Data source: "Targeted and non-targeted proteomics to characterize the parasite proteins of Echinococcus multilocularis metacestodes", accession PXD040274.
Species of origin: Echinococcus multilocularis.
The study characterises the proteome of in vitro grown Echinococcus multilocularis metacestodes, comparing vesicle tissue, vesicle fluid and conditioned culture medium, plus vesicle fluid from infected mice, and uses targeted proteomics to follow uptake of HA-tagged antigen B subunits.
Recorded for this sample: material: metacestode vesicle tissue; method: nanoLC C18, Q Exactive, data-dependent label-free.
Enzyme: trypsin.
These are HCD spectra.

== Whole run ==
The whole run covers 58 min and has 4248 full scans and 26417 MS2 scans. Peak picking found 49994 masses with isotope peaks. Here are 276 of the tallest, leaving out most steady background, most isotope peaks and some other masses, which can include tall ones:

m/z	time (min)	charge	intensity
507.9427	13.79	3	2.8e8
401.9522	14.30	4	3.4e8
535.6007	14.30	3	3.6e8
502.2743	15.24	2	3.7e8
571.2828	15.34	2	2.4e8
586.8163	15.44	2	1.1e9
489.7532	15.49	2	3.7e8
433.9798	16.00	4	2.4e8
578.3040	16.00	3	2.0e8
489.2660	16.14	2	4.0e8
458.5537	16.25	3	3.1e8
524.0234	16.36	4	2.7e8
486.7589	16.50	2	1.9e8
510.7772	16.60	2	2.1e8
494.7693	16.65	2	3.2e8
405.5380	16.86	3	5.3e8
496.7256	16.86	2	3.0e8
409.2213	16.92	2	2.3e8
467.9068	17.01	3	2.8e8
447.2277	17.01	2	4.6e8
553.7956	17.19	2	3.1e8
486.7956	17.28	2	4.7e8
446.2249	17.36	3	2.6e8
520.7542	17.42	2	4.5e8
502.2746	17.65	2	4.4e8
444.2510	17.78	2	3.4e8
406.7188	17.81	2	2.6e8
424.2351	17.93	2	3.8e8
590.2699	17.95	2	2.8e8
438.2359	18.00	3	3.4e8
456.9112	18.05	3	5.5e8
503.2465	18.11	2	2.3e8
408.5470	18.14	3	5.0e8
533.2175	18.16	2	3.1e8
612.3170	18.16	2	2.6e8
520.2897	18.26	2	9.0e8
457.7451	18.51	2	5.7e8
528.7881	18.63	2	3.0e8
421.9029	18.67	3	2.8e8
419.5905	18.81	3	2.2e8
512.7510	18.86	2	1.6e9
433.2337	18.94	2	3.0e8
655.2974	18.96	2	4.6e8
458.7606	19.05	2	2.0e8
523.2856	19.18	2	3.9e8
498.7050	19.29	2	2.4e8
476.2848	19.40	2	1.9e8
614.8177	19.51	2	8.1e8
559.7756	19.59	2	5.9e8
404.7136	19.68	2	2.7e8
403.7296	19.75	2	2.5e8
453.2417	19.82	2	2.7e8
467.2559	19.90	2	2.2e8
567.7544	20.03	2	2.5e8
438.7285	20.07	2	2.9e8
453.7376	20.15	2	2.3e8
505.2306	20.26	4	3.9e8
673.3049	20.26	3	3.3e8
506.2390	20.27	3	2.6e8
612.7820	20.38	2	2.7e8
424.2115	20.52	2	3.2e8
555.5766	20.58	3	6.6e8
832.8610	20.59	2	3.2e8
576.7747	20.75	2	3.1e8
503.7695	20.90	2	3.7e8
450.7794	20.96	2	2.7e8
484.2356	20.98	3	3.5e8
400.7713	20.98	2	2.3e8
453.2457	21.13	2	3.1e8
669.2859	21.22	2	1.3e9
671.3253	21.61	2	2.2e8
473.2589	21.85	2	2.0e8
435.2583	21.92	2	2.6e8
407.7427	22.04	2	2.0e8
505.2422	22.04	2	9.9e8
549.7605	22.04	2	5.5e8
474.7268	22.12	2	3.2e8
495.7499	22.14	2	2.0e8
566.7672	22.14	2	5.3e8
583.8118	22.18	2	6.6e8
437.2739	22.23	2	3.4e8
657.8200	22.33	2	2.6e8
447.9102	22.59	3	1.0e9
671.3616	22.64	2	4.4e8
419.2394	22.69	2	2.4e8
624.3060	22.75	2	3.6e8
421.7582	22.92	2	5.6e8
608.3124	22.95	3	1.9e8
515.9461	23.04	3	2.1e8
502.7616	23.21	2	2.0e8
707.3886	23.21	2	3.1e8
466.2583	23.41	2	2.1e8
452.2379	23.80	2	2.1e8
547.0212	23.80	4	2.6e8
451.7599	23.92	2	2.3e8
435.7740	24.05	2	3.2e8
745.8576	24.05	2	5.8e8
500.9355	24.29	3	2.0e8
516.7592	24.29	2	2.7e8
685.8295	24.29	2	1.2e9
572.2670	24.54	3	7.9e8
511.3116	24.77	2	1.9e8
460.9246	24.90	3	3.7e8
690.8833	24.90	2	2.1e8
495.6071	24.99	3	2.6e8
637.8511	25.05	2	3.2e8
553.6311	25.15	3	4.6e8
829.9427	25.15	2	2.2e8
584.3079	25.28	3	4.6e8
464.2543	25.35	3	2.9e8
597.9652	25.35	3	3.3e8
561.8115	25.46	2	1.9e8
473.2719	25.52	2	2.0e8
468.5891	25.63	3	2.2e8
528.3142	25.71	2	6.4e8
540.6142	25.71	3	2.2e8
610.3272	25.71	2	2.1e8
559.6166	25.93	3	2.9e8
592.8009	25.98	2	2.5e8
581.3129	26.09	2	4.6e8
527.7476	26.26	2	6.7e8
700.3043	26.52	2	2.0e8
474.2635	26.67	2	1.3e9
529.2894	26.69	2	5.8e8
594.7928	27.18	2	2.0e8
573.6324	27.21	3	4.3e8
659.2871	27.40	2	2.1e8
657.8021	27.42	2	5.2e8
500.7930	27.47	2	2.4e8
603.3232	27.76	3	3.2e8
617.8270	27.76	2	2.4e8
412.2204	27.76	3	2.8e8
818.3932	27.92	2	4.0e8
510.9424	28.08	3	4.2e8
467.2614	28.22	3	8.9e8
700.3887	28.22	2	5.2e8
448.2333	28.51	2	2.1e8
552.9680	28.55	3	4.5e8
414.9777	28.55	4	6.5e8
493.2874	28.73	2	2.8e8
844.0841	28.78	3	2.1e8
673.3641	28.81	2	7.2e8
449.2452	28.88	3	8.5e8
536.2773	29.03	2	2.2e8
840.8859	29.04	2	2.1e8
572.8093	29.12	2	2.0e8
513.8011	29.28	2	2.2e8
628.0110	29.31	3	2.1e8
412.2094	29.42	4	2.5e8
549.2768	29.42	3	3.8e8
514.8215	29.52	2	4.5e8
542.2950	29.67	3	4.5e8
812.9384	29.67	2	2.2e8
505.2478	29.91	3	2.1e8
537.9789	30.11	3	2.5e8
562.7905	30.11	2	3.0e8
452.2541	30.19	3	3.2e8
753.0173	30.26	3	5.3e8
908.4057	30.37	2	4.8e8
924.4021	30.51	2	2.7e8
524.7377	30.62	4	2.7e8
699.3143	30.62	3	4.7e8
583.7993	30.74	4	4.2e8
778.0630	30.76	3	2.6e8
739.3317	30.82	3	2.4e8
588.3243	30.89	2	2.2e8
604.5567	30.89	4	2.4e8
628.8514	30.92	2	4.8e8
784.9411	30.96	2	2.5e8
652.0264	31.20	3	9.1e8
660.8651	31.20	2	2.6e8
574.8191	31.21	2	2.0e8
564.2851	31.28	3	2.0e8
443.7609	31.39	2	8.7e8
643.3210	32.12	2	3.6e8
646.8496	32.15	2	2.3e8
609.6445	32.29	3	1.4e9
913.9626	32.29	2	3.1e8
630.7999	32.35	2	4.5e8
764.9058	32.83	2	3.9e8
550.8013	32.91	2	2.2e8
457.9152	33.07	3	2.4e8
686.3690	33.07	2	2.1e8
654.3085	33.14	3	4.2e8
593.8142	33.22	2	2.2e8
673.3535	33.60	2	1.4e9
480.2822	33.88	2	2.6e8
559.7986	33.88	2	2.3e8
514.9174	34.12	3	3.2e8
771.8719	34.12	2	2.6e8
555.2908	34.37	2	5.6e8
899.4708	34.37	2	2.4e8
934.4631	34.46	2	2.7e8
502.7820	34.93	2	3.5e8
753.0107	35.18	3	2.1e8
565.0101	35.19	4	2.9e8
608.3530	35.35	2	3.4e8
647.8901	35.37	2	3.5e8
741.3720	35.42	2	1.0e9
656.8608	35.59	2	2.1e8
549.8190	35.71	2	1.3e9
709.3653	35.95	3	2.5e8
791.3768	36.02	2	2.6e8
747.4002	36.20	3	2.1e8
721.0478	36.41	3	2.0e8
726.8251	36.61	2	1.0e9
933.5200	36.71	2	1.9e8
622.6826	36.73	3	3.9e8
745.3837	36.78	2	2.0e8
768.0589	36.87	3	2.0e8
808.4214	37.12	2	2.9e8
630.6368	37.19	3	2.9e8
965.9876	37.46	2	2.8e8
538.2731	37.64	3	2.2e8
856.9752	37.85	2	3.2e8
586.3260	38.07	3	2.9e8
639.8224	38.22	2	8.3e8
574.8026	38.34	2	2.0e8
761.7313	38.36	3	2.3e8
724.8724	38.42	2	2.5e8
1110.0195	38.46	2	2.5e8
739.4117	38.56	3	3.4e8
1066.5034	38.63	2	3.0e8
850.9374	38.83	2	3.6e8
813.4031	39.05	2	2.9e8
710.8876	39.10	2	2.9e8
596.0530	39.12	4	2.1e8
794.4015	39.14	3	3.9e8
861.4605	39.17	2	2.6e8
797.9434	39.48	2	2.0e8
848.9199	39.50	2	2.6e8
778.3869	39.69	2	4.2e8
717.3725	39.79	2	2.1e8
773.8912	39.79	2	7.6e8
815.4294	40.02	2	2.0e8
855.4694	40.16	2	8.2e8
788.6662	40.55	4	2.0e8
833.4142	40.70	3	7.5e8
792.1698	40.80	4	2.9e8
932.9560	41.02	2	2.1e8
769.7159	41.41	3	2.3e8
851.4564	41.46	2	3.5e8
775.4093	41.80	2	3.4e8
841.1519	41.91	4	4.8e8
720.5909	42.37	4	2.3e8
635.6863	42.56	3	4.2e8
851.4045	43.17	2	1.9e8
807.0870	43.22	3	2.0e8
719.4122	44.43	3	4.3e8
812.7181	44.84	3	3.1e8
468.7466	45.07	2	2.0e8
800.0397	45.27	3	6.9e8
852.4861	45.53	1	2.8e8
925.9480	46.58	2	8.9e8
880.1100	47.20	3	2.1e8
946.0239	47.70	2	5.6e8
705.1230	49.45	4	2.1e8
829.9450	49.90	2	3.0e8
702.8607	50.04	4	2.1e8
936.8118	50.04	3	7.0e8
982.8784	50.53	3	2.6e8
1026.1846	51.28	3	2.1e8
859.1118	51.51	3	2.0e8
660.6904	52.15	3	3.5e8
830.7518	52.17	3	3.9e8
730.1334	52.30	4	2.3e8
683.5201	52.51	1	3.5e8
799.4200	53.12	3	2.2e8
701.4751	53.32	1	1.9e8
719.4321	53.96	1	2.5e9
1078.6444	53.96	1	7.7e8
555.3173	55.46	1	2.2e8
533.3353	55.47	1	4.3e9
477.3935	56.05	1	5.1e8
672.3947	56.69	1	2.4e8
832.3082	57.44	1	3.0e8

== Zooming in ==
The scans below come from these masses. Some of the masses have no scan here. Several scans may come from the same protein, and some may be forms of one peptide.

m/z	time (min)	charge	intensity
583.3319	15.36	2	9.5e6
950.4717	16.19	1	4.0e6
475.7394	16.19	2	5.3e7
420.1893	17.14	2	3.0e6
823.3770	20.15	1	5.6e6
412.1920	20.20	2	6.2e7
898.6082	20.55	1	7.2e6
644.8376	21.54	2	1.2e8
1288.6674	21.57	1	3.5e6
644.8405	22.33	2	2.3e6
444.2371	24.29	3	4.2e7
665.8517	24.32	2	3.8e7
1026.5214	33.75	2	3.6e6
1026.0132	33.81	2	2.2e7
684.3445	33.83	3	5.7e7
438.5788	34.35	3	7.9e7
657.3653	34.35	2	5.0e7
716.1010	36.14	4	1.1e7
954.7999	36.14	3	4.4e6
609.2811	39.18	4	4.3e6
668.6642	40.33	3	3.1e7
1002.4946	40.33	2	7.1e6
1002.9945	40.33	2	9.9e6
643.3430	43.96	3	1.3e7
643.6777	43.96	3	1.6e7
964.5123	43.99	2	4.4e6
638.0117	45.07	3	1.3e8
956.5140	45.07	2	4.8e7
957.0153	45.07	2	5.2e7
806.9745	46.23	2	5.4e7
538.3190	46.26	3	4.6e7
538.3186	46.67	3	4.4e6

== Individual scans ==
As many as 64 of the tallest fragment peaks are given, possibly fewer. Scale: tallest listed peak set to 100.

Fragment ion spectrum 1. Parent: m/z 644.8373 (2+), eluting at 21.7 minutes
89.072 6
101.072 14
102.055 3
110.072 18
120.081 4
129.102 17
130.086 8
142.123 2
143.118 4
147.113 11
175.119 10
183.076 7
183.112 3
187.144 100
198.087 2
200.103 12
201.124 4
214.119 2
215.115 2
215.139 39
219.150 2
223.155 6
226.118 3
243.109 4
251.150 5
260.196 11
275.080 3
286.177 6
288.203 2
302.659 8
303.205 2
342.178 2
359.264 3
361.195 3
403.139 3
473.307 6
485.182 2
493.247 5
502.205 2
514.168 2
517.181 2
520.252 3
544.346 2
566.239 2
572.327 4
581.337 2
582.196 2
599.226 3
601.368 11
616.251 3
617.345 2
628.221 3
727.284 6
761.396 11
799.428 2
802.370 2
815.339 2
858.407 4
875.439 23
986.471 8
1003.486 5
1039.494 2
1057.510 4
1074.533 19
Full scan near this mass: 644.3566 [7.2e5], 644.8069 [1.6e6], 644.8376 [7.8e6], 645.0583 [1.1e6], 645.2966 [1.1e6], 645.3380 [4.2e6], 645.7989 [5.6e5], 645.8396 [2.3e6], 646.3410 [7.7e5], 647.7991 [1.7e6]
Hits:
1. TLAQNC[+57.0215]GANVLK	firm, 99%
Fragment matches:
101.072	immonium Q
129.102	y1-H2O
130.086	y1-NH3
147.113	y1
187.144	a2
200.103	internal-AQ
214.119	internal-NV
215.115	internal-QN-CO
215.139	b2
243.109	internal-QN
260.196	y2
275.080	internal-NC[+57.0215]
286.177	b3
342.178	internal-GANV
359.264	y3
403.139	internal-QNC[+57.0215]
473.307	y4
544.346	y5
601.368	y6
761.396	y7
858.407	y8-NH3
875.439	y8
986.471	y9-NH3
1003.486	y9
1057.510	y10-NH3
1074.533	y10

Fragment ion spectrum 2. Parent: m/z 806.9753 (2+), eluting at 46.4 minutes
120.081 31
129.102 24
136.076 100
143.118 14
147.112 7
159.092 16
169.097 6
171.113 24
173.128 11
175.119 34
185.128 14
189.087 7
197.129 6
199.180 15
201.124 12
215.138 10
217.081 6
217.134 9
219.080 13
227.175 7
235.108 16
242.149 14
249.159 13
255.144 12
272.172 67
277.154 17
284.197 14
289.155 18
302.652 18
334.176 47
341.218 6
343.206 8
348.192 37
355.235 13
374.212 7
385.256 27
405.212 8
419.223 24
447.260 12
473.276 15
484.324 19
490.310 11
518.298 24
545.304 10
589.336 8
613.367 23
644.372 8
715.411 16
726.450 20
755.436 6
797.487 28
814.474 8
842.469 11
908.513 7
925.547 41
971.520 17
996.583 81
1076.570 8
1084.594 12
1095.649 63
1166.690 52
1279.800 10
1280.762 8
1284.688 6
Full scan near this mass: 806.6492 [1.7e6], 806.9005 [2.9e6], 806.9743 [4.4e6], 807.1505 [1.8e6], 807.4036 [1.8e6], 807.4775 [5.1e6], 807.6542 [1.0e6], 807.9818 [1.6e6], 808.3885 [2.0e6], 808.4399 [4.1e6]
Hits:
1. VAYLAVAQALEVIPR	firm, 99%
Fragment matches:
136.076	immonium Y
143.118	a2
171.113	b2
175.119	y1
185.128	internal-LA
235.108	internal-AY
242.149	internal-AVA
249.159	internal-YL-CO
255.144	y2-NH3
272.172	y2
277.154	internal-YL
284.197	internal-LAV
334.176	b3
348.192	internal-AYL
355.235	internal-LAVA
385.256	y3
447.260	b4
484.324	y4
518.298	b5
613.367	y5
726.450	y6
797.487	y7
908.513	y8-NH3
925.547	y8
996.583	y9
1095.649	y10
1166.690	y11

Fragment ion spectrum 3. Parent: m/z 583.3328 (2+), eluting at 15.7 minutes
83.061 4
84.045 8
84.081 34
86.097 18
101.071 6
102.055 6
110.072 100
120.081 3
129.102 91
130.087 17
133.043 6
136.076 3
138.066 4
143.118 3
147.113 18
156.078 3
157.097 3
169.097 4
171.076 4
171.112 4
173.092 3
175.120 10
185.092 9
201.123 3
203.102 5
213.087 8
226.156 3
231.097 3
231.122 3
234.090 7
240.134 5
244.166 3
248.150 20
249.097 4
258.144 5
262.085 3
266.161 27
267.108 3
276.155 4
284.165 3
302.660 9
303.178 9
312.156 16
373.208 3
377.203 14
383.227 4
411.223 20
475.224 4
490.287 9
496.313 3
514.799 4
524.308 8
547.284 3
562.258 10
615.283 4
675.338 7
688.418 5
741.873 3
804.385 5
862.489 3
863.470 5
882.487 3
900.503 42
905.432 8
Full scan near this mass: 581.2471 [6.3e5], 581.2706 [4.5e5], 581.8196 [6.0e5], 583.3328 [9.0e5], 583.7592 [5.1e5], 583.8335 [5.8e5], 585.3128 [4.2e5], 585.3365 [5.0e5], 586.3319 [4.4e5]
Hits:
1. HKPDVVITEK	firm, 99%
Fragment matches:
84.045	immonium E-H2O
84.081	immonium K-NH3
86.097	immonium L/I
102.055	immonium E
110.072	immonium H
129.102	y1-H2O
130.087	y1-NH3
147.113	y1
185.092	internal-PD-CO
203.102	internal-TE-CO
213.087	internal-PD
226.156	internal-KP
231.097	internal-TE
248.150	b2-H2O
258.144	y2-H2O
266.161	b2
276.155	y2
312.156	internal-PDV
377.203	y3
411.223	internal-PDVV
490.287	y4
514.799	y9 2+
524.308	internal-PDVVI
688.418	y6
882.487	y8-H2O
900.503	y8
Probably co-isolated: C[+57.0215]TTELSGDAGR (2+, m/z 583.76): y1 175.120, b2 262.085, y3 303.178, y5 475.224, y6 562.258, y7 675.338, y8 804.385, y9 905.432

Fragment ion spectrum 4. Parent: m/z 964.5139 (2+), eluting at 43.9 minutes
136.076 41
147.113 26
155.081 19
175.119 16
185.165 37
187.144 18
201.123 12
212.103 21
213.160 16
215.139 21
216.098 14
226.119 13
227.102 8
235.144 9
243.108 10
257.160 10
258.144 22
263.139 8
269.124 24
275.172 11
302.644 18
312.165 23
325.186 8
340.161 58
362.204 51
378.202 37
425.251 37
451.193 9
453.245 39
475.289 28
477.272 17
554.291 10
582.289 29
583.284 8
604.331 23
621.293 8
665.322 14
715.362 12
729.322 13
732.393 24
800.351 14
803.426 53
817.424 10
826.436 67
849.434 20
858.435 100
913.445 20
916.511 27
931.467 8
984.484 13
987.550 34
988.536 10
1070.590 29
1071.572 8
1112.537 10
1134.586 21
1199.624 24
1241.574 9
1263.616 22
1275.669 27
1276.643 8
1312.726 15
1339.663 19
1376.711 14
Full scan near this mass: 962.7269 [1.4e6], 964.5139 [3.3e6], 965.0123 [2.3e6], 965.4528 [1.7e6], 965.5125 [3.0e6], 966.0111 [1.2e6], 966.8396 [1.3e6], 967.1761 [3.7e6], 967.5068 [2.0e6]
Hits:
1. LVPGGGALEM[+15.9949]ALAQELSQK	firm, 99%
Fragment matches:
147.113	y1
185.165	a2
212.103	internal-PGG
213.160	b2
243.108	internal-GGGA
257.160	y2-H2O
258.144	y2-NH3
269.124	internal-PGGG
275.172	y2
340.161	internal-PGGGA
362.204	y3
453.245	internal-PGGGAL
475.289	y4
604.331	y5
715.362	y6-NH3
732.393	y6
803.426	y7
826.436	y17-CH4SO 2+
849.434	y17-H2O 2+
858.435	y17 2+
916.511	y8
987.550	y9
1070.590	y10-CH4SO
1134.586	y10
1199.624	y11-CH4SO
1263.616	y11
1376.711	y12

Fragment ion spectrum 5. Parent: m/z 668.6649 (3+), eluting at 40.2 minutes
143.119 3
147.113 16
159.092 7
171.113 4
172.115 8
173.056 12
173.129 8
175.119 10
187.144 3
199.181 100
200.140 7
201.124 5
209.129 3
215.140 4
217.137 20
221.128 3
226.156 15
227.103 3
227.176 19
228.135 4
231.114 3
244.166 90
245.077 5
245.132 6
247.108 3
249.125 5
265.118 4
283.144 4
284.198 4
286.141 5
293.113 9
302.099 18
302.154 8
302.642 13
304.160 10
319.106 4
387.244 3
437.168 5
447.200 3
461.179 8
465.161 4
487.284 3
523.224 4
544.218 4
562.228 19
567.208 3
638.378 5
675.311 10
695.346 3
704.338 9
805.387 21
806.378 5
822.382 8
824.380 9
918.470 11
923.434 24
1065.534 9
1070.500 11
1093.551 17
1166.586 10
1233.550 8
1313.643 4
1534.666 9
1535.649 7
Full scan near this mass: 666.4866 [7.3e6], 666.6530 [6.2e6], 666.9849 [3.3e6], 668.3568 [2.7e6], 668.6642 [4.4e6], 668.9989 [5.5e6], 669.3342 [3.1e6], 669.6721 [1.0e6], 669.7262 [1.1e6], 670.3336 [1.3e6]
Hits:
1. LIGDEYFTFITGC[+57.0215]KDPK	firm, 99%
Fragment matches:
143.119	internal-IG-CO
147.113	y1
171.113	internal-IG
173.056	internal-GD
187.144	internal-IT-CO
199.181	a2
215.140	internal-IT
221.128	internal-FT-CO
226.156	y2-H2O
227.176	b2
231.114	internal-FT-H2O
244.166	y2
245.077	internal-DE
249.125	internal-FT
265.118	internal-EY-CO
284.198	b3
286.141	internal-IGD
293.113	internal-EY
302.099	internal-GDE
319.106	internal-TGC[+57.0215]
447.200	internal-TGC[+57.0215]K
461.179	internal-GC[+57.0215]KD
465.161	internal-GDEY
487.284	y4
704.338	y6
805.387	y7
918.470	y8
1065.534	y9
1166.586	y10
1313.643	y11

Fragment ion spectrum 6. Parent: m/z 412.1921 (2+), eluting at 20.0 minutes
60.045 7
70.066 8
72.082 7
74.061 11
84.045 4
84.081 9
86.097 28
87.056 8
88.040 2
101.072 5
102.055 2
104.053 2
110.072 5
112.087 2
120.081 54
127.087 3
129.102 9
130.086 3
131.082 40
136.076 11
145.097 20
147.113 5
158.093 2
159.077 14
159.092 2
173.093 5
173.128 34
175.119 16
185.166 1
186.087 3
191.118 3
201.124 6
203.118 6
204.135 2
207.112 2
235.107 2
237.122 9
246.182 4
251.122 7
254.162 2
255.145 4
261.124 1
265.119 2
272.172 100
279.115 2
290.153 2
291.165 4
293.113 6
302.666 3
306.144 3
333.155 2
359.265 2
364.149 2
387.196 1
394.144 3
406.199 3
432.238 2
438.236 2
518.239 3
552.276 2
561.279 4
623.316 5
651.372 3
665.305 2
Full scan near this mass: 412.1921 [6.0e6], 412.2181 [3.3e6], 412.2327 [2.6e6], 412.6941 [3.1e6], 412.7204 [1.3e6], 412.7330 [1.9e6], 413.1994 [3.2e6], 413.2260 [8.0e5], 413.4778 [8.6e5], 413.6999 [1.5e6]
Hits:
1. SAFMDPR	firm, 99%
Fragment matches:
60.045	a1
70.066	immonium P
88.040	immonium D
104.053	immonium M
112.087	immonium R-NH3
120.081	immonium F
131.082	a2
158.093	y1-NH3
159.077	b2
175.119	y1
251.122	internal-FM-CO
254.162	y2-H2O
255.145	y2-NH3
272.172	y2
279.115	internal-FM
306.144	b3
333.155	y5 2+
387.196	y3
394.144	internal-FMD
518.239	y4
665.305	y5
Probably co-isolated: SLANFSGK (2+, m/z 412.22): y1 147.113, b2 201.124, y2 204.135, y3 291.165, y4 438.236, y5 552.276, y6 623.316

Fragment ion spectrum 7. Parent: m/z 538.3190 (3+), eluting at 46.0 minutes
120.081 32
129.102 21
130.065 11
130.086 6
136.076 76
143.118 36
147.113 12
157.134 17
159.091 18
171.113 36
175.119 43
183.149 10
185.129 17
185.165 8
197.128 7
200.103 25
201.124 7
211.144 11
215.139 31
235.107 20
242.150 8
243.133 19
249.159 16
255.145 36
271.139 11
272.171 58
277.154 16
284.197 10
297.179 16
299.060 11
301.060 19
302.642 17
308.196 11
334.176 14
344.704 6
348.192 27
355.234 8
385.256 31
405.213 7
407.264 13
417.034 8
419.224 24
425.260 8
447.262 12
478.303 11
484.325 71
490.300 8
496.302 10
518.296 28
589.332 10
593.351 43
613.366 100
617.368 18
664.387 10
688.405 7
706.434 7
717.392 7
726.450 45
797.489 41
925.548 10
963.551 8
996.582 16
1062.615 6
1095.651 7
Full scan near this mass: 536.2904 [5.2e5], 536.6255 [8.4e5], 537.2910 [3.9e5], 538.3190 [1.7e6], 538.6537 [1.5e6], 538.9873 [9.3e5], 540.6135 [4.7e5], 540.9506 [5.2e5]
The same neutral mass as scan 2, at another charge and at about the same time. Shared peaks include scan 2's y3, y4, y5, y6, y7, y8, y9 and y10.
Hits:
1. VAYLAVAQALEVIPR	firm, 99%
Fragment matches:
136.076	immonium Y
143.118	a2
157.134	internal-LA-CO
171.113	b2
175.119	y1
183.149	internal-IP-CO
185.129	internal-LA
200.103	internal-AQ
211.144	internal-IP
215.139	internal-LE-CO
235.107	internal-AY
242.150	internal-AVA
243.133	internal-LE
249.159	internal-YL-CO
255.145	y2-NH3
271.139	internal-AQA
272.171	y2
277.154	internal-YL
284.197	internal-LAV
334.176	b3
348.192	internal-AYL
355.234	internal-LAVA
385.256	y3
447.262	b4
484.325	y4
490.300	a5
518.296	b5
613.366	y5
617.368	b6
688.405	b7
726.450	y6
797.489	y7
925.548	y8
996.582	y9
1095.651	y10

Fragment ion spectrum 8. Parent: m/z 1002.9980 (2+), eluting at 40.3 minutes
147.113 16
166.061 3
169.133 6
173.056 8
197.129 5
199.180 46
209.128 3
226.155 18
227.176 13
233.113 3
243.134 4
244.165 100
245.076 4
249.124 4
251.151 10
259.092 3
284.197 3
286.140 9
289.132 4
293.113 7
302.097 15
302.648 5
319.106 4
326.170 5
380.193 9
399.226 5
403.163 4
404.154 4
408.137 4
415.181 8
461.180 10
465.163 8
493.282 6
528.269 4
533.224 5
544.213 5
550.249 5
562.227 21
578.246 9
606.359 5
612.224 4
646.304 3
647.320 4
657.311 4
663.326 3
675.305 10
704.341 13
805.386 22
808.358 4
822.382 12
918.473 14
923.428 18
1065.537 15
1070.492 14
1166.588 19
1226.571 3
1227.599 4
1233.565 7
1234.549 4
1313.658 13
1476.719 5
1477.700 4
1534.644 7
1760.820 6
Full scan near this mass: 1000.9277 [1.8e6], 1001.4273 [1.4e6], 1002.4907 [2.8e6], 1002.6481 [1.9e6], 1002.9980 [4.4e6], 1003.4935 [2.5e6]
Hits:
1. LIGDEYFTFITGC[+57.0215]KDPK picked at isotope +1	firm, 99%
Fragment matches:
147.113	y1
173.056	internal-GD
199.180	a2
226.155	y2-H2O
227.176	b2
244.165	y2
245.076	internal-DE
249.124	internal-FT
284.197	b3
286.140	internal-IGD
289.132	internal-C[+57.0215]K
293.113	internal-EY
302.097	internal-GDE
319.106	internal-TGC[+57.0215]
399.226	b4
415.181	internal-IGDE
461.180	internal-GC[+57.0215]KD
465.163	internal-GDEY
528.269	b5
647.320	y5
704.341	y6
805.386	y7
918.473	y8
1065.537	y9
1166.588	y10
1313.658	y11
1476.719	y12
1760.820	b15

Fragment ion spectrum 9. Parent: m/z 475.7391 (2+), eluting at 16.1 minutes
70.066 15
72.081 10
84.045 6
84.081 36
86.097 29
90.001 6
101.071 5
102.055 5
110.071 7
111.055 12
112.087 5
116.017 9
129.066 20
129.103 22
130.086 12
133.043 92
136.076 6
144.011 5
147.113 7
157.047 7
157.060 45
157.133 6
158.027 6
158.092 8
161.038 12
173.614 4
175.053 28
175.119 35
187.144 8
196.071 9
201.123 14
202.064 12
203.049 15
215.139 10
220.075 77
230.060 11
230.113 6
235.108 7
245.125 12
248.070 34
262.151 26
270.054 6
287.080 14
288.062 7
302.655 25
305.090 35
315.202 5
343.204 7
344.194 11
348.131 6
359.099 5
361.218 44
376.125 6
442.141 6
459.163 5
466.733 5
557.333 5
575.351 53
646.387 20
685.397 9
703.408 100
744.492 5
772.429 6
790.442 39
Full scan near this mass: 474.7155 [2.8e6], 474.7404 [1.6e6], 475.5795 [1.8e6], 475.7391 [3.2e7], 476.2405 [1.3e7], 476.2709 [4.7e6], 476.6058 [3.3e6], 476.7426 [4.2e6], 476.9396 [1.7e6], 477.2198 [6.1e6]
Hits:
1. C[+57.0215]SGATIVSR	firm, 99%
Fragment matches:
72.081	immonium V
86.097	immonium L/I
101.071	internal-GA-CO
112.087	immonium R-NH3
129.066	internal-GA
133.043	a1
158.092	y1-NH3
175.119	y1
187.144	internal-TI-CO
215.139	internal-TI
220.075	a2
230.060	b2-H2O
230.113	internal-GAT
245.125	y2-NH3
248.070	b2
262.151	y2
287.080	b3-H2O
305.090	b3
343.204	y3-H2O
344.194	y3-NH3
348.131	a4
361.218	y3
376.125	b4
459.163	b5-H2O
466.733	precursor-H2O 2+
557.333	y5-H2O
575.351	y5
646.387	y6
685.397	y7-H2O
703.408	y7
772.429	y8-H2O
790.442	y8

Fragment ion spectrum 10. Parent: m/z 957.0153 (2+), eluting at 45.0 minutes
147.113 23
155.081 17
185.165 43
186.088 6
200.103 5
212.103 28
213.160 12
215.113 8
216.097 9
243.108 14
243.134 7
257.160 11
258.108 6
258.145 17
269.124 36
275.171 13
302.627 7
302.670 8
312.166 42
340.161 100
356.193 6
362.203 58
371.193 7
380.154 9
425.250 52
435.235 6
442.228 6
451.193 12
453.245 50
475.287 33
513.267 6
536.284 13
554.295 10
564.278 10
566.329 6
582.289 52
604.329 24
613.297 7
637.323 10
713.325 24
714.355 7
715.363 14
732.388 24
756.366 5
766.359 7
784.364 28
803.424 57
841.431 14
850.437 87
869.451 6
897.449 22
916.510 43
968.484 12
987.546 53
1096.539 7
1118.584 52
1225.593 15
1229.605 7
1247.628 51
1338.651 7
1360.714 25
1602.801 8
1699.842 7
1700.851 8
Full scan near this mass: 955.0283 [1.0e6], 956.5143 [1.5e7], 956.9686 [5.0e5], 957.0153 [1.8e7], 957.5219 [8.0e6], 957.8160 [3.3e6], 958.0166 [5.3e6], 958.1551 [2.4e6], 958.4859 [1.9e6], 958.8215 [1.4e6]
Hits:
1. LVPGGGALEMALAQELSQK picked at isotope +1	firm, 99%
Fragment matches:
147.113	y1
155.081	internal-PG
185.165	a2
186.088	internal-GGA
200.103	internal-AQ
212.103	internal-PGG
213.160	b2
216.097	internal-SQ
243.108	internal-GGGA
243.134	internal-LE
257.160	y2-H2O
258.108	internal-QE
258.145	y2-NH3
269.124	internal-PGGG
275.171	y2
340.161	internal-PGGGA
362.203	y3
371.193	internal-QEL
442.228	internal-LAQE
453.245	internal-PGGGAL
475.287	y4
604.329	y5
715.363	y6-NH3
732.388	y6
803.424	y7
841.431	y17-H2O 2+
850.437	y17 2+
916.510	y8
987.546	y9
1118.584	y10
1247.628	y11
1360.714	y12
1602.801	y16

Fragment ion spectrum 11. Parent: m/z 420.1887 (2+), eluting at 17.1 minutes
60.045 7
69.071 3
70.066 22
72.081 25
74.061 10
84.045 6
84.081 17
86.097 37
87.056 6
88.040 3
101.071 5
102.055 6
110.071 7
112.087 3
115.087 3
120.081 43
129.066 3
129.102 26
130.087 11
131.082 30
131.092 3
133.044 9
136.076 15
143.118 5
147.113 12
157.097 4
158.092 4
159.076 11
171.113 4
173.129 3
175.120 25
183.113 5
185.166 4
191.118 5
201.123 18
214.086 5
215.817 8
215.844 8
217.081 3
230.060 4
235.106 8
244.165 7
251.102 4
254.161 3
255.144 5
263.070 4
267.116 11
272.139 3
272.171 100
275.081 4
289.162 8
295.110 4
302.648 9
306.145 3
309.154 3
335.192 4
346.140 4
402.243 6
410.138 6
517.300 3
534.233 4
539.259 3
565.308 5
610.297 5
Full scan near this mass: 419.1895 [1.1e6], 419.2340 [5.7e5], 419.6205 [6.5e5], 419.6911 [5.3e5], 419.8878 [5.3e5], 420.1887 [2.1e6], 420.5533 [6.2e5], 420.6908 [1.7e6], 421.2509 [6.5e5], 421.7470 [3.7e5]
Against scan 6, this peptide measures about 15.99 Da heavier. Shared peaks include that scan's b2, b3, y1 and y2. Moved by the same mass: scan 6's y4 to 534.233.
Hits:
1. SAFM[+15.9949]DPR	firm, 99%
Fragment matches:
60.045	a1
70.066	immonium P
88.040	immonium D
112.087	immonium R-NH3
120.081	immonium F
131.082	a2
158.092	y1-NH3
159.076	b2
175.120	y1
254.161	y2-H2O
255.144	y2-NH3
272.171	y2
306.145	b3
410.138	internal-FM[+15.9949]D
534.233	y4

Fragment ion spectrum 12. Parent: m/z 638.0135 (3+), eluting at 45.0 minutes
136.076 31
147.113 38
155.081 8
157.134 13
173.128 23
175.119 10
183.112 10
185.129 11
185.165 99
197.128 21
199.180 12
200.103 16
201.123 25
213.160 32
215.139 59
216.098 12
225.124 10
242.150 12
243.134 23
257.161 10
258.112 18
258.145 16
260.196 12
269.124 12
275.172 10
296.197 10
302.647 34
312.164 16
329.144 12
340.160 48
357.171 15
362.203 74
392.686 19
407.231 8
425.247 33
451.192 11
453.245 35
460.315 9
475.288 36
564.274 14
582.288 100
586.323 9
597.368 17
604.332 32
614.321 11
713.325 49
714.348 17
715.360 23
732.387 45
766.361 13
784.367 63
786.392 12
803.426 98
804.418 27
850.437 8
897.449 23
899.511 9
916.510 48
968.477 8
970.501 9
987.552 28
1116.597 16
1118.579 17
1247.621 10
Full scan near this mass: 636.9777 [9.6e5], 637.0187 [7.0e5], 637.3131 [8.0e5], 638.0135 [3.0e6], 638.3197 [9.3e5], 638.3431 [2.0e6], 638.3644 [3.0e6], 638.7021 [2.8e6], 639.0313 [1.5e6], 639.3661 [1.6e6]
Against scan 4, the neutral mass is about 15.99 Da lighter. The peaks in common include that scan's y2, y3, y4, y5, y6, y7, y8 and y9. Shifted by that mass, divided by the ion's charge: scan 4's y10 to 1118.579, y11 to 1247.621, y17 2+ to 850.437.
Hits:
1. LVPGGGALEMALAQELSQK	firm, 99%
Fragment matches:
147.113	y1
155.081	internal-PG
157.134	internal-AL-CO
173.128	internal-LS-CO
183.112	internal-LS-H2O
185.129	internal-AL
185.165	a2
197.128	internal-VP
200.103	internal-AQ
201.123	internal-LS
213.160	b2
215.139	internal-LE-CO
216.098	internal-SQ
225.124	internal-LE-H2O
242.150	internal-GAL
243.134	internal-LE
257.161	y2-H2O
258.145	y2-NH3
269.124	internal-PGGG
275.172	y2
329.144	internal-AQE
340.160	internal-PGGGA
362.203	y3
453.245	internal-PGGGAL
475.288	y4
586.323	y5-H2O
604.332	y5
715.360	y6-NH3
732.387	y6
786.392	y7-NH3
803.426	y7
850.437	y17 2+
916.510	y8
987.552	y9
1118.579	y10
1247.621	y11

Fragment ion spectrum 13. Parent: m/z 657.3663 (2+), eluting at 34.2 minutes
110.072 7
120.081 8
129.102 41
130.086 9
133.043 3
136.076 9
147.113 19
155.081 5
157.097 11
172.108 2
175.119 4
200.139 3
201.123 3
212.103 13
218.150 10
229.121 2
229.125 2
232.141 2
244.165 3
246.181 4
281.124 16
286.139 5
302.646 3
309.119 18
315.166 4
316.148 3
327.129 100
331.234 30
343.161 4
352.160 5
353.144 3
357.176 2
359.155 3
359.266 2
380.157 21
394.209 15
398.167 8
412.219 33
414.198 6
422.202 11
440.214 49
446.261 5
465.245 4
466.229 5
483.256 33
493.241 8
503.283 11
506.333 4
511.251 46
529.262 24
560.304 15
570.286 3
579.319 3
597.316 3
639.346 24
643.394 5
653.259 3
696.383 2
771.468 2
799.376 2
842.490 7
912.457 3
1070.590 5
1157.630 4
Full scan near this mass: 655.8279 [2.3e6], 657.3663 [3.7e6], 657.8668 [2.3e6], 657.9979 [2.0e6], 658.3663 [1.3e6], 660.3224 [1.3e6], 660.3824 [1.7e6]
Hits:
1. GVSDLAQHFLVK	firm, 99%
Fragment matches:
110.072	immonium H
120.081	immonium F
129.102	a2
130.086	y1-NH3
147.113	y1
157.097	b2
246.181	y2
359.155	b4
359.266	y3
506.333	y4
579.319	y10 2+
643.394	y5
842.490	y7
1070.590	y9
1157.630	y10

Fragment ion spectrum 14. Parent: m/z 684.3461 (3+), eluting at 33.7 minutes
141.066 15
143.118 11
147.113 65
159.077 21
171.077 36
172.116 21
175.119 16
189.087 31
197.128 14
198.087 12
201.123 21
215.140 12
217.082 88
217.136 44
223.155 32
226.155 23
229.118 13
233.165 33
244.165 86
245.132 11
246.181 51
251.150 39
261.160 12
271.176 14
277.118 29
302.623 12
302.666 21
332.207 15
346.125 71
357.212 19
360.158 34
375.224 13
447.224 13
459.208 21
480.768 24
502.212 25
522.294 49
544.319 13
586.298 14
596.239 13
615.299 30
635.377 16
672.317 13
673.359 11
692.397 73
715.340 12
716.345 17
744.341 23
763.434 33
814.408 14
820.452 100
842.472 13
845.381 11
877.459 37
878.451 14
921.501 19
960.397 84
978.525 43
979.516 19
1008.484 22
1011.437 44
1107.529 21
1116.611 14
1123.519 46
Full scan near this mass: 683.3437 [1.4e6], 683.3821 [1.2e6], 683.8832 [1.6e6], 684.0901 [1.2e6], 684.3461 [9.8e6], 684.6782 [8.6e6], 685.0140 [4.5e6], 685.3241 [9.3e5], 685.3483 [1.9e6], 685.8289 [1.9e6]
Hits:
1. TDEIKEEDIGTGAGLFEVK	firm, 99%
Fragment matches:
141.066	internal-GT-H2O
147.113	y1
159.077	internal-GT
189.087	a2
201.123	internal-DI-CO
217.082	b2
229.118	internal-DI
233.165	internal-LF-CO
246.181	y2
261.160	internal-LF
277.118	internal-FE
346.125	b3
357.212	y3-H2O
375.224	y3
447.224	internal-GLFE
459.208	b4
502.212	internal-KEED
522.294	y4
635.377	y5
692.397	y6
716.345	b6
763.434	y7
820.452	y8
845.381	b7
921.501	y9
978.525	y10
Probably co-isolated: MLDMGFEQQIR (2+, m/z 684.32): y1 175.119, b2 245.132, b3 360.158, y4 544.319, y5 673.359, y9 1123.519

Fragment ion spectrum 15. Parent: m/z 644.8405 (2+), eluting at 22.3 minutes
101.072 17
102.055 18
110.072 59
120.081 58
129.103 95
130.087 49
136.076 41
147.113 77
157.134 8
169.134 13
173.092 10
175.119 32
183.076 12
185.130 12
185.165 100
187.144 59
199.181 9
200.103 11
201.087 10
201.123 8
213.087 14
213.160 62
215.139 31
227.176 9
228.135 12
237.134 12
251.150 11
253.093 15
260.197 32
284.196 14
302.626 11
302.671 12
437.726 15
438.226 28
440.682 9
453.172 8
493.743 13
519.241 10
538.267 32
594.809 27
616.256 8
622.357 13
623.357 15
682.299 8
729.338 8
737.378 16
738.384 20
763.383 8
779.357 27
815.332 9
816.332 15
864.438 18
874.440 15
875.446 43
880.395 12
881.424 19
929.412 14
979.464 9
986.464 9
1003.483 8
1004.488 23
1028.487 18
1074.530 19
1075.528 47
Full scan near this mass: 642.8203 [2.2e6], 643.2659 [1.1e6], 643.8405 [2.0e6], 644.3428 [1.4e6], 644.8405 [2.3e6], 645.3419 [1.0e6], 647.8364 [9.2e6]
Same precursor as scan 1. Recurring here: scan 1's b2, y1, y2, y8, y9 and y10.
Hits:
1. TLAQNC[+57.0215]GANVLK	good, 90%
Fragment matches:
101.072	immonium Q
129.103	y1-H2O
130.087	y1-NH3
147.113	y1
187.144	a2
215.139	b2
260.197	y2
438.226	y8 2+
493.743	y9-NH3 2+
875.446	y8
986.464	y9-NH3
1003.483	y9
1074.530	y10

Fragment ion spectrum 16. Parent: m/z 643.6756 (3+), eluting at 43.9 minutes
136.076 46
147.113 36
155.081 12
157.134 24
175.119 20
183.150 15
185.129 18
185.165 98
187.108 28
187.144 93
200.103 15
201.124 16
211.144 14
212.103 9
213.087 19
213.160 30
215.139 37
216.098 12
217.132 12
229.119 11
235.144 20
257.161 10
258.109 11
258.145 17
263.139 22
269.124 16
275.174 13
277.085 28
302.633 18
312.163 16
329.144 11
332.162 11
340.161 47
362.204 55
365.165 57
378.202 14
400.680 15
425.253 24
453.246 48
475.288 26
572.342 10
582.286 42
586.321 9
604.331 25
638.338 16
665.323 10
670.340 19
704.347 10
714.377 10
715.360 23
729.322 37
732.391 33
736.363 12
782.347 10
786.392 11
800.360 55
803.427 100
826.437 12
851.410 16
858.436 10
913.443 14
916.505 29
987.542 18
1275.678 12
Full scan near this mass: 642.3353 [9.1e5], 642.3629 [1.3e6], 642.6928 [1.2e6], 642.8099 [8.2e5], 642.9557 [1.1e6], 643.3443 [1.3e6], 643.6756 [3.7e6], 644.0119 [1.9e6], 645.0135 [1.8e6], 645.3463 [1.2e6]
Hits:
1. LVPGGGALEM[+15.9949]ALAQELSQK picked at isotope +1	firm, 99%
Fragment matches:
147.113	y1
185.165	a2
212.103	internal-PGG
213.160	b2
257.161	y2-H2O
258.145	y2-NH3
269.124	internal-PGGG
275.174	y2
329.144	internal-AQE
332.162	internal-M[+15.9949]AL
340.161	internal-PGGGA
362.204	y3
453.246	internal-PGGGAL
475.288	y4
586.321	y5-H2O
604.331	y5
714.377	y6-H2O
715.360	y6-NH3
732.391	y6
786.392	y7-NH3
803.427	y7
826.437	y17-CH4SO 2+
858.436	y17 2+
916.505	y8
987.542	y9

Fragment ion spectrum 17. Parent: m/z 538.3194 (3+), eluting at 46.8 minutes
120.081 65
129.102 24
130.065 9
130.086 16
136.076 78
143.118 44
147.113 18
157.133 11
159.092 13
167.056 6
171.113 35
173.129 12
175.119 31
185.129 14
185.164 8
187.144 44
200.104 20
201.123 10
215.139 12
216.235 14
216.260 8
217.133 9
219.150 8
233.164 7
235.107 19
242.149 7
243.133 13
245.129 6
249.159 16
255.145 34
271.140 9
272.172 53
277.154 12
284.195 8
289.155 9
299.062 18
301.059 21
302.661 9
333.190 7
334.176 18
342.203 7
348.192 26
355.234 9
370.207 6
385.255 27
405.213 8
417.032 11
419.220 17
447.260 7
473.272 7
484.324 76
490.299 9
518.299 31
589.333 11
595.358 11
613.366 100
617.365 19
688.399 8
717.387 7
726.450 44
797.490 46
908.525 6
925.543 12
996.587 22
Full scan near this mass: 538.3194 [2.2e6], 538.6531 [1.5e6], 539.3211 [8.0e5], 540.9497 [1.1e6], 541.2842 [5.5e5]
The same neutral mass as scan 2, at another charge and at about the same time. The peaks in common include scan 2's y2, y3, y4, y5, y6, y7, y8 and y9.
Hits:
1. VAYLAVAQALEVIPR	firm, 99%
Fragment matches:
136.076	immonium Y
143.118	a2
157.133	internal-LA-CO
171.113	b2
175.119	y1
185.129	internal-LA
200.104	internal-AQ
215.139	internal-LE-CO
235.107	internal-AY
242.149	internal-AVA
243.133	internal-LE
249.159	internal-YL-CO
255.145	y2-NH3
271.140	internal-AQA
272.172	y2
277.154	internal-YL
284.195	internal-LAV
334.176	b3
342.203	internal-LEV
348.192	internal-AYL
355.234	internal-LAVA
370.207	internal-AVAQ
385.255	y3
447.260	b4
484.324	y4
490.299	a5
518.299	b5
595.358	y5-H2O
613.366	y5
617.365	b6
688.399	b7
726.450	y6
797.490	y7
908.525	y8-NH3
925.543	y8
996.587	y9

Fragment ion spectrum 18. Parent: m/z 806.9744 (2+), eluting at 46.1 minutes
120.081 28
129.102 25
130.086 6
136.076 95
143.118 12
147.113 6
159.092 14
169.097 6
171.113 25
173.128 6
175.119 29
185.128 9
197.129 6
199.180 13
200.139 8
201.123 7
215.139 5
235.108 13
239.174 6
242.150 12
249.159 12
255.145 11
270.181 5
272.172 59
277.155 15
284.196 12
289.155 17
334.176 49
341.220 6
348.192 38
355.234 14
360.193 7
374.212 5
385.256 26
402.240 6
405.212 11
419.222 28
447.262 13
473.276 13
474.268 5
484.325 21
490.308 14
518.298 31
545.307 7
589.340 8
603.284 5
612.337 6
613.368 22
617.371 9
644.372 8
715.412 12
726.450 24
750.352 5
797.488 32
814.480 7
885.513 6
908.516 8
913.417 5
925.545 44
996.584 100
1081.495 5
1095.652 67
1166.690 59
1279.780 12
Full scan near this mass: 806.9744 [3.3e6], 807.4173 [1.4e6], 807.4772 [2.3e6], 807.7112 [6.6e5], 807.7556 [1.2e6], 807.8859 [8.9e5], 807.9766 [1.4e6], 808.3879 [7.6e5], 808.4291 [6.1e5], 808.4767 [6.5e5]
Same neutral mass as scan 7, in a different charge state and at about the same time. Shared peaks include that scan's y3, y4, y5, y6, y7, y8, y9 and y10.
Hits:
1. VAYLAVAQALEVIPR	firm, 99%
Fragment matches:
136.076	immonium Y
143.118	a2
171.113	b2
175.119	y1
185.128	internal-LA
235.108	internal-AY
242.150	internal-AVA
249.159	internal-YL-CO
255.145	y2-NH3
272.172	y2
277.155	internal-YL
284.196	internal-LAV
334.176	b3
348.192	internal-AYL
355.234	internal-LAVA
385.256	y3
447.262	b4
484.325	y4
518.298	b5
613.368	y5
617.371	b6
726.450	y6
797.488	y7
908.516	y8-NH3
925.545	y8
996.584	y9
1095.652	y10
1166.690	y11
1279.780	y12

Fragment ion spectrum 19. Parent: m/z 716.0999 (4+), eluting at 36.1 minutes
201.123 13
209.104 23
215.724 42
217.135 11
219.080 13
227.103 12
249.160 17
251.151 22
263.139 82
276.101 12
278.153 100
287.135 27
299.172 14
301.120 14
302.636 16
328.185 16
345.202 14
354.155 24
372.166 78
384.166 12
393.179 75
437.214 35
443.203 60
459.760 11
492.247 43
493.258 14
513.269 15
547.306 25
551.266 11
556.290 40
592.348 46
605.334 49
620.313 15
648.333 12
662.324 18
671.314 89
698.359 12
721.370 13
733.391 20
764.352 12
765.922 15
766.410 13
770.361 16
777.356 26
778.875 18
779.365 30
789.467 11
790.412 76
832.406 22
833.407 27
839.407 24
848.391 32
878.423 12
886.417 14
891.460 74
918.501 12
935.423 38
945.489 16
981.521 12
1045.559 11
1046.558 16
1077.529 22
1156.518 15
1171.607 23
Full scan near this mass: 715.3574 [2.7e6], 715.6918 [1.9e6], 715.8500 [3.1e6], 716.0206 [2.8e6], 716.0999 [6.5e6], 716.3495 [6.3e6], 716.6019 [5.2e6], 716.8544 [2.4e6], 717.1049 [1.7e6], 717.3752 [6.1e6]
Hits:
1. AYHAIDPAKNWTMGINGETGQLVDMK picked at isotope +1	good, 90%
2. AYHAIDPAKNWTMGIN[+0.9840]GETGQLVDMK	speculative, 5%
Fragment matches (best match):
209.104	internal-HA
278.153	y2
287.135	internal-TGQ
299.172	internal-GQL
328.185	internal-LVD
354.155	b3-H2O
372.166	b3
393.179	y3
437.214	internal-HAID
443.203	b4
492.247	y4
556.290	b5
605.334	y5
671.314	b6
698.359	internal-PAKNWT
733.391	y6
770.361	b14-NH3 2+
778.875	b14 2+
790.412	y7
839.407	b8
891.460	y8
1077.529	y10

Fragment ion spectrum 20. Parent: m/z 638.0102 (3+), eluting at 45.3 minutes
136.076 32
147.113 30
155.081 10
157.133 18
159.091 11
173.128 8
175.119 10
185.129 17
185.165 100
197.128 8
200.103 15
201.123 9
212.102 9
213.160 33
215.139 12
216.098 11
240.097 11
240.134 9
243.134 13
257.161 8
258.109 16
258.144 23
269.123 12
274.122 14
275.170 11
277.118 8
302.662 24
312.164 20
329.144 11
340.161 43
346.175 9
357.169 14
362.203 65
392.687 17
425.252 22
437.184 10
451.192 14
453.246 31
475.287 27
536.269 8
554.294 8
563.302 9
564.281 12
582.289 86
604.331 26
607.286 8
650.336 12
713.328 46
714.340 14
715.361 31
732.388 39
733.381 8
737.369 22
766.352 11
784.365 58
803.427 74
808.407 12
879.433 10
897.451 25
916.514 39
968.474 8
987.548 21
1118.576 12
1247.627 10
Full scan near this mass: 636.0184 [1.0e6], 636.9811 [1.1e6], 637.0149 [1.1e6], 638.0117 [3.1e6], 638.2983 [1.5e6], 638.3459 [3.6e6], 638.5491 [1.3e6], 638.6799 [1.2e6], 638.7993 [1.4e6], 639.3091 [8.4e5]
The same precursor as scan 12 and at about the same time. The peaks in common include scan 12's y4, y5, y6, y7, y8, y9, y10 and y11.
Hits:
1. LVPGGGALEMALAQELSQK	firm, 99%
Fragment matches:
147.113	y1
185.165	a2
212.102	internal-PGG
213.160	b2
257.161	y2-H2O
258.144	y2-NH3
269.123	internal-PGGG
275.170	y2
329.144	internal-AQE
340.161	internal-PGGGA
362.203	y3
453.246	internal-PGGGAL
475.287	y4
604.331	y5
715.361	y6-NH3
732.388	y6
803.427	y7
916.514	y8
987.548	y9
1118.576	y10
1247.627	y11

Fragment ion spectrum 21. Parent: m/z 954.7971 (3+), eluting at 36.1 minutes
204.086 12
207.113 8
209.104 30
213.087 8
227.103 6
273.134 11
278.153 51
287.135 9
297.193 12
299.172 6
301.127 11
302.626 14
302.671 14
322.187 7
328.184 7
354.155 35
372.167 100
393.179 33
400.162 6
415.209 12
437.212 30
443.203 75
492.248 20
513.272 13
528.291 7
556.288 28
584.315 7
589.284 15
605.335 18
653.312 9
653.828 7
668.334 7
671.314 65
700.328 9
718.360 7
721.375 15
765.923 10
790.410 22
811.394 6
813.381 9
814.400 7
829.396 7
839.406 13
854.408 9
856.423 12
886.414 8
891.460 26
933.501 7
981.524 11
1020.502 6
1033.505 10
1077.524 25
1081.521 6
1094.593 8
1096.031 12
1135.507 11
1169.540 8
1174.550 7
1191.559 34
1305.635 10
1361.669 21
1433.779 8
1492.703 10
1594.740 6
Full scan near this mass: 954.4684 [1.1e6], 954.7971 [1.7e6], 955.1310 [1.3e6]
Hits:
1. AYHAIDPAKN[+0.9840]WTMGINGETGQLVDMK picked at isotope +1	tentative, 45%
2. AYHAIDPAKNWTMGINGETGQLVDMK picked at isotope +2	tentative, 45%
Fragment matches (best match):
207.113	a2
209.104	internal-HA
213.087	internal-DP
273.134	internal-YH-CO
278.153	y2
287.135	internal-TGQ
297.193	internal-PAK
299.172	internal-GQL
301.127	internal-YH
322.187	internal-HAI
328.184	internal-LVD
354.155	b3-H2O
372.167	b3
393.179	y3
415.209	a4
437.212	internal-HAID
443.203	b4
492.248	y4
528.291	a5
556.288	b5
605.335	y5
653.312	b6-H2O
671.314	b6
790.410	y7
839.406	b8
891.460	y8
1020.502	y9
1077.524	y10
1096.031	y20 2+
1174.550	y11-NH3
1191.559	y11
1361.669	y13
1492.703	y14

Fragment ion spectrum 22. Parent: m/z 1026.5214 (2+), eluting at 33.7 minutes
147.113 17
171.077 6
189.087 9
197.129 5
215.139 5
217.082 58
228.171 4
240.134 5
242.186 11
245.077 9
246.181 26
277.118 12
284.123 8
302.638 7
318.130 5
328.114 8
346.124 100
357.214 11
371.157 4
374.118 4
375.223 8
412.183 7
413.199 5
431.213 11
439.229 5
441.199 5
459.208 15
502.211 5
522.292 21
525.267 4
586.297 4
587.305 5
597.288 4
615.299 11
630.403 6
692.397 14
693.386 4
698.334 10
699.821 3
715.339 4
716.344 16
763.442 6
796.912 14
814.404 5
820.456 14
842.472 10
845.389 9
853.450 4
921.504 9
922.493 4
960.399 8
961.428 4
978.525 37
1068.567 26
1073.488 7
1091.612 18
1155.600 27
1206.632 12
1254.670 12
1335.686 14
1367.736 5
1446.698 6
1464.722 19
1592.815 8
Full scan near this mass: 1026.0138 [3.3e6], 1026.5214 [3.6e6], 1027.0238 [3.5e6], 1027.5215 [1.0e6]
Hits:
1. TDEIKEEDIGTGAGLFEVK picked at isotope +1	good, 90%
Fragment matches:
147.113	y1
189.087	a2
217.082	b2
228.171	y2-H2O
242.186	internal-IK
245.077	internal-DE
246.181	y2
277.118	internal-FE
318.130	a3
328.114	b3-H2O
346.124	b3
357.214	y3-H2O
374.118	internal-EED
375.223	y3
431.213	a4
441.199	b4-H2O
459.208	b4
502.211	internal-KEED
522.292	y4
587.305	b5
692.397	y6
698.334	b6-H2O
699.821	b14-H2O 2+
716.344	b6
796.912	y15 2+
820.456	y8
845.389	b7
853.450	y16 2+
921.504	y9
978.525	y10
1091.612	y11
1206.632	y12
1335.686	y13
1446.698	y14-H2O
1464.722	y14
1592.815	y15

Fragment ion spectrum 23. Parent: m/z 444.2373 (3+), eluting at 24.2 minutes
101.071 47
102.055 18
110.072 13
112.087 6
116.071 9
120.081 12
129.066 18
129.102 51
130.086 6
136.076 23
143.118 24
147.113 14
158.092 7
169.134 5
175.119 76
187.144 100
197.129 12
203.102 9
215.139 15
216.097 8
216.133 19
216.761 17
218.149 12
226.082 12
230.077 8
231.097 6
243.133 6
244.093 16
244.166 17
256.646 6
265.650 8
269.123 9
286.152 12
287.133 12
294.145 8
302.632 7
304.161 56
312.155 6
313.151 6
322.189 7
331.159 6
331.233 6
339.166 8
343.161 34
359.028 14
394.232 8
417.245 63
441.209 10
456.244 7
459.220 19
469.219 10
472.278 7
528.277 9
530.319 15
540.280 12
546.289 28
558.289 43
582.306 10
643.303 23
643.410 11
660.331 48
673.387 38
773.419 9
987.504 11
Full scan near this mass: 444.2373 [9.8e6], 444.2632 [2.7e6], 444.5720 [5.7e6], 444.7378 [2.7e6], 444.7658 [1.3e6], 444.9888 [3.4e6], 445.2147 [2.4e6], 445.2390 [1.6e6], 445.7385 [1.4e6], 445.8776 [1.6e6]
Hits:
1. GASKDVLNEIER	firm, 99%
Fragment matches:
101.071	a2
102.055	immonium E
112.087	immonium R-NH3
129.066	b2
158.092	y1-NH3
175.119	y1
215.139	internal-EI-CO
216.097	b3
216.133	internal-SK
226.082	internal-NE-H2O
243.133	internal-EI
244.093	internal-NE
286.152	y2-H2O
287.133	y2-NH3
304.161	y2
313.151	internal-SKD-H2O
331.159	internal-SKD
417.245	y3
441.209	b5-H2O
456.244	internal-VLNE
459.220	b5
528.277	y4-H2O
540.280	b6-H2O
546.289	y4
558.289	b6
643.303	y5-NH3
660.331	y5
773.419	y6
987.504	y8

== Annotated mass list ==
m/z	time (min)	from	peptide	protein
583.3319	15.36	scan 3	HKPDVVITEK	T-complex protein 1 subunit gamma (A0A068YCU0)
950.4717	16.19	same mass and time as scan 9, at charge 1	C[+57.0215]SGATIVSR	T-complex protein 1 subunit gamma (A0A068YCU0)
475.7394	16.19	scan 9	C[+57.0215]SGATIVSR	T-complex protein 1 subunit gamma (A0A068YCU0)
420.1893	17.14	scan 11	SAFM[+15.9949]DPR	T-complex protein 1 subunit gamma (A0A068YCU0)
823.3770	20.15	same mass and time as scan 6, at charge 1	SAFMDPR	T-complex protein 1 subunit gamma (A0A068YCU0)
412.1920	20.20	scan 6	SAFMDPR	T-complex protein 1 subunit gamma (A0A068YCU0)
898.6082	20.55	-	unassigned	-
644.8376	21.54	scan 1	TLAQNC[+57.0215]GANVLK	T-complex protein 1 subunit gamma (A0A068YCU0)
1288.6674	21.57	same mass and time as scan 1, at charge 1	TLAQNC[+57.0215]GANVLK	T-complex protein 1 subunit gamma (A0A068YCU0)
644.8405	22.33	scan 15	TLAQNC[+57.0215]GANVLK	T-complex protein 1 subunit gamma (A0A068YCU0)
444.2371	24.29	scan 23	GASKDVLNEIER	T-complex protein 1 subunit gamma (A0A068YCU0)
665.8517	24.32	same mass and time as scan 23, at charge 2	GASKDVLNEIER	T-complex protein 1 subunit gamma (A0A068YCU0)
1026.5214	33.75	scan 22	TDEIKEEDIGTGAGLFEVK picked at isotope +1	T-complex protein 1 subunit gamma (A0A068YCU0)
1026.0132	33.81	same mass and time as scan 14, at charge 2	TDEIKEEDIGTGAGLFEVK	T-complex protein 1 subunit gamma (A0A068YCU0)
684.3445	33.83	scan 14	TDEIKEEDIGTGAGLFEVK	T-complex protein 1 subunit gamma (A0A068YCU0)
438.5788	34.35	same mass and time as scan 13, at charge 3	GVSDLAQHFLVK	T-complex protein 1 subunit gamma (A0A068YCU0)
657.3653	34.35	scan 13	GVSDLAQHFLVK	T-complex protein 1 subunit gamma (A0A068YCU0)
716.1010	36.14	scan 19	AYHAIDPAKNWTMGINGETGQLVDMK picked at isotope +1	T-complex protein 1 subunit gamma (A0A068YCU0)
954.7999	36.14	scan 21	AYHAIDPAKN[+0.9840]WTMGINGETGQLVDMK picked at isotope +1 (uncertain)	T-complex protein 1 subunit gamma (A0A068YCU0)
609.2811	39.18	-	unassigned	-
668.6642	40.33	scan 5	LIGDEYFTFITGC[+57.0215]KDPK	T-complex protein 1 subunit gamma (A0A068YCU0)
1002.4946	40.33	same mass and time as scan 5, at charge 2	LIGDEYFTFITGC[+57.0215]KDPK	T-complex protein 1 subunit gamma (A0A068YCU0)
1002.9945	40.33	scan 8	LIGDEYFTFITGC[+57.0215]KDPK picked at isotope +1	T-complex protein 1 subunit gamma (A0A068YCU0)
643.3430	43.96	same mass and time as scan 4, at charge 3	LVPGGGALEM[+15.9949]ALAQELSQK	T-complex protein 1 subunit gamma (A0A068YCU0)
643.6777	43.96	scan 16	LVPGGGALEM[+15.9949]ALAQELSQK picked at isotope +1	T-complex protein 1 subunit gamma (A0A068YCU0)
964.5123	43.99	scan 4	LVPGGGALEM[+15.9949]ALAQELSQK	T-complex protein 1 subunit gamma (A0A068YCU0)
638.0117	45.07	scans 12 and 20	LVPGGGALEMALAQELSQK	T-complex protein 1 subunit gamma (A0A068YCU0)
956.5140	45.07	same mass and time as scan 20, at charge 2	LVPGGGALEMALAQELSQK	T-complex protein 1 subunit gamma (A0A068YCU0)
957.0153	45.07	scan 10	LVPGGGALEMALAQELSQK picked at isotope +1	T-complex protein 1 subunit gamma (A0A068YCU0)
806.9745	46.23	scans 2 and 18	VAYLAVAQALEVIPR	T-complex protein 1 subunit gamma (A0A068YCU0)
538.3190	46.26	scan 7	VAYLAVAQALEVIPR	T-complex protein 1 subunit gamma (A0A068YCU0)
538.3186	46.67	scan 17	VAYLAVAQALEVIPR	T-complex protein 1 subunit gamma (A0A068YCU0)

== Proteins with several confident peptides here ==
- Scans 1, 2, 3, 4, 5, 6, 7, 8, 9, 10, 11, 12, 13, 14, 15, 16, 17, 18, 19, 20, 21, 22 and 23: 11 peptides of T-complex protein 1 subunit gamma (EmuJ_000872100, A0A068YCU0). These scans cover residues 285-306, 326-370, 378-389, 400-425, 436-462 and 469-494 of its 539 residues.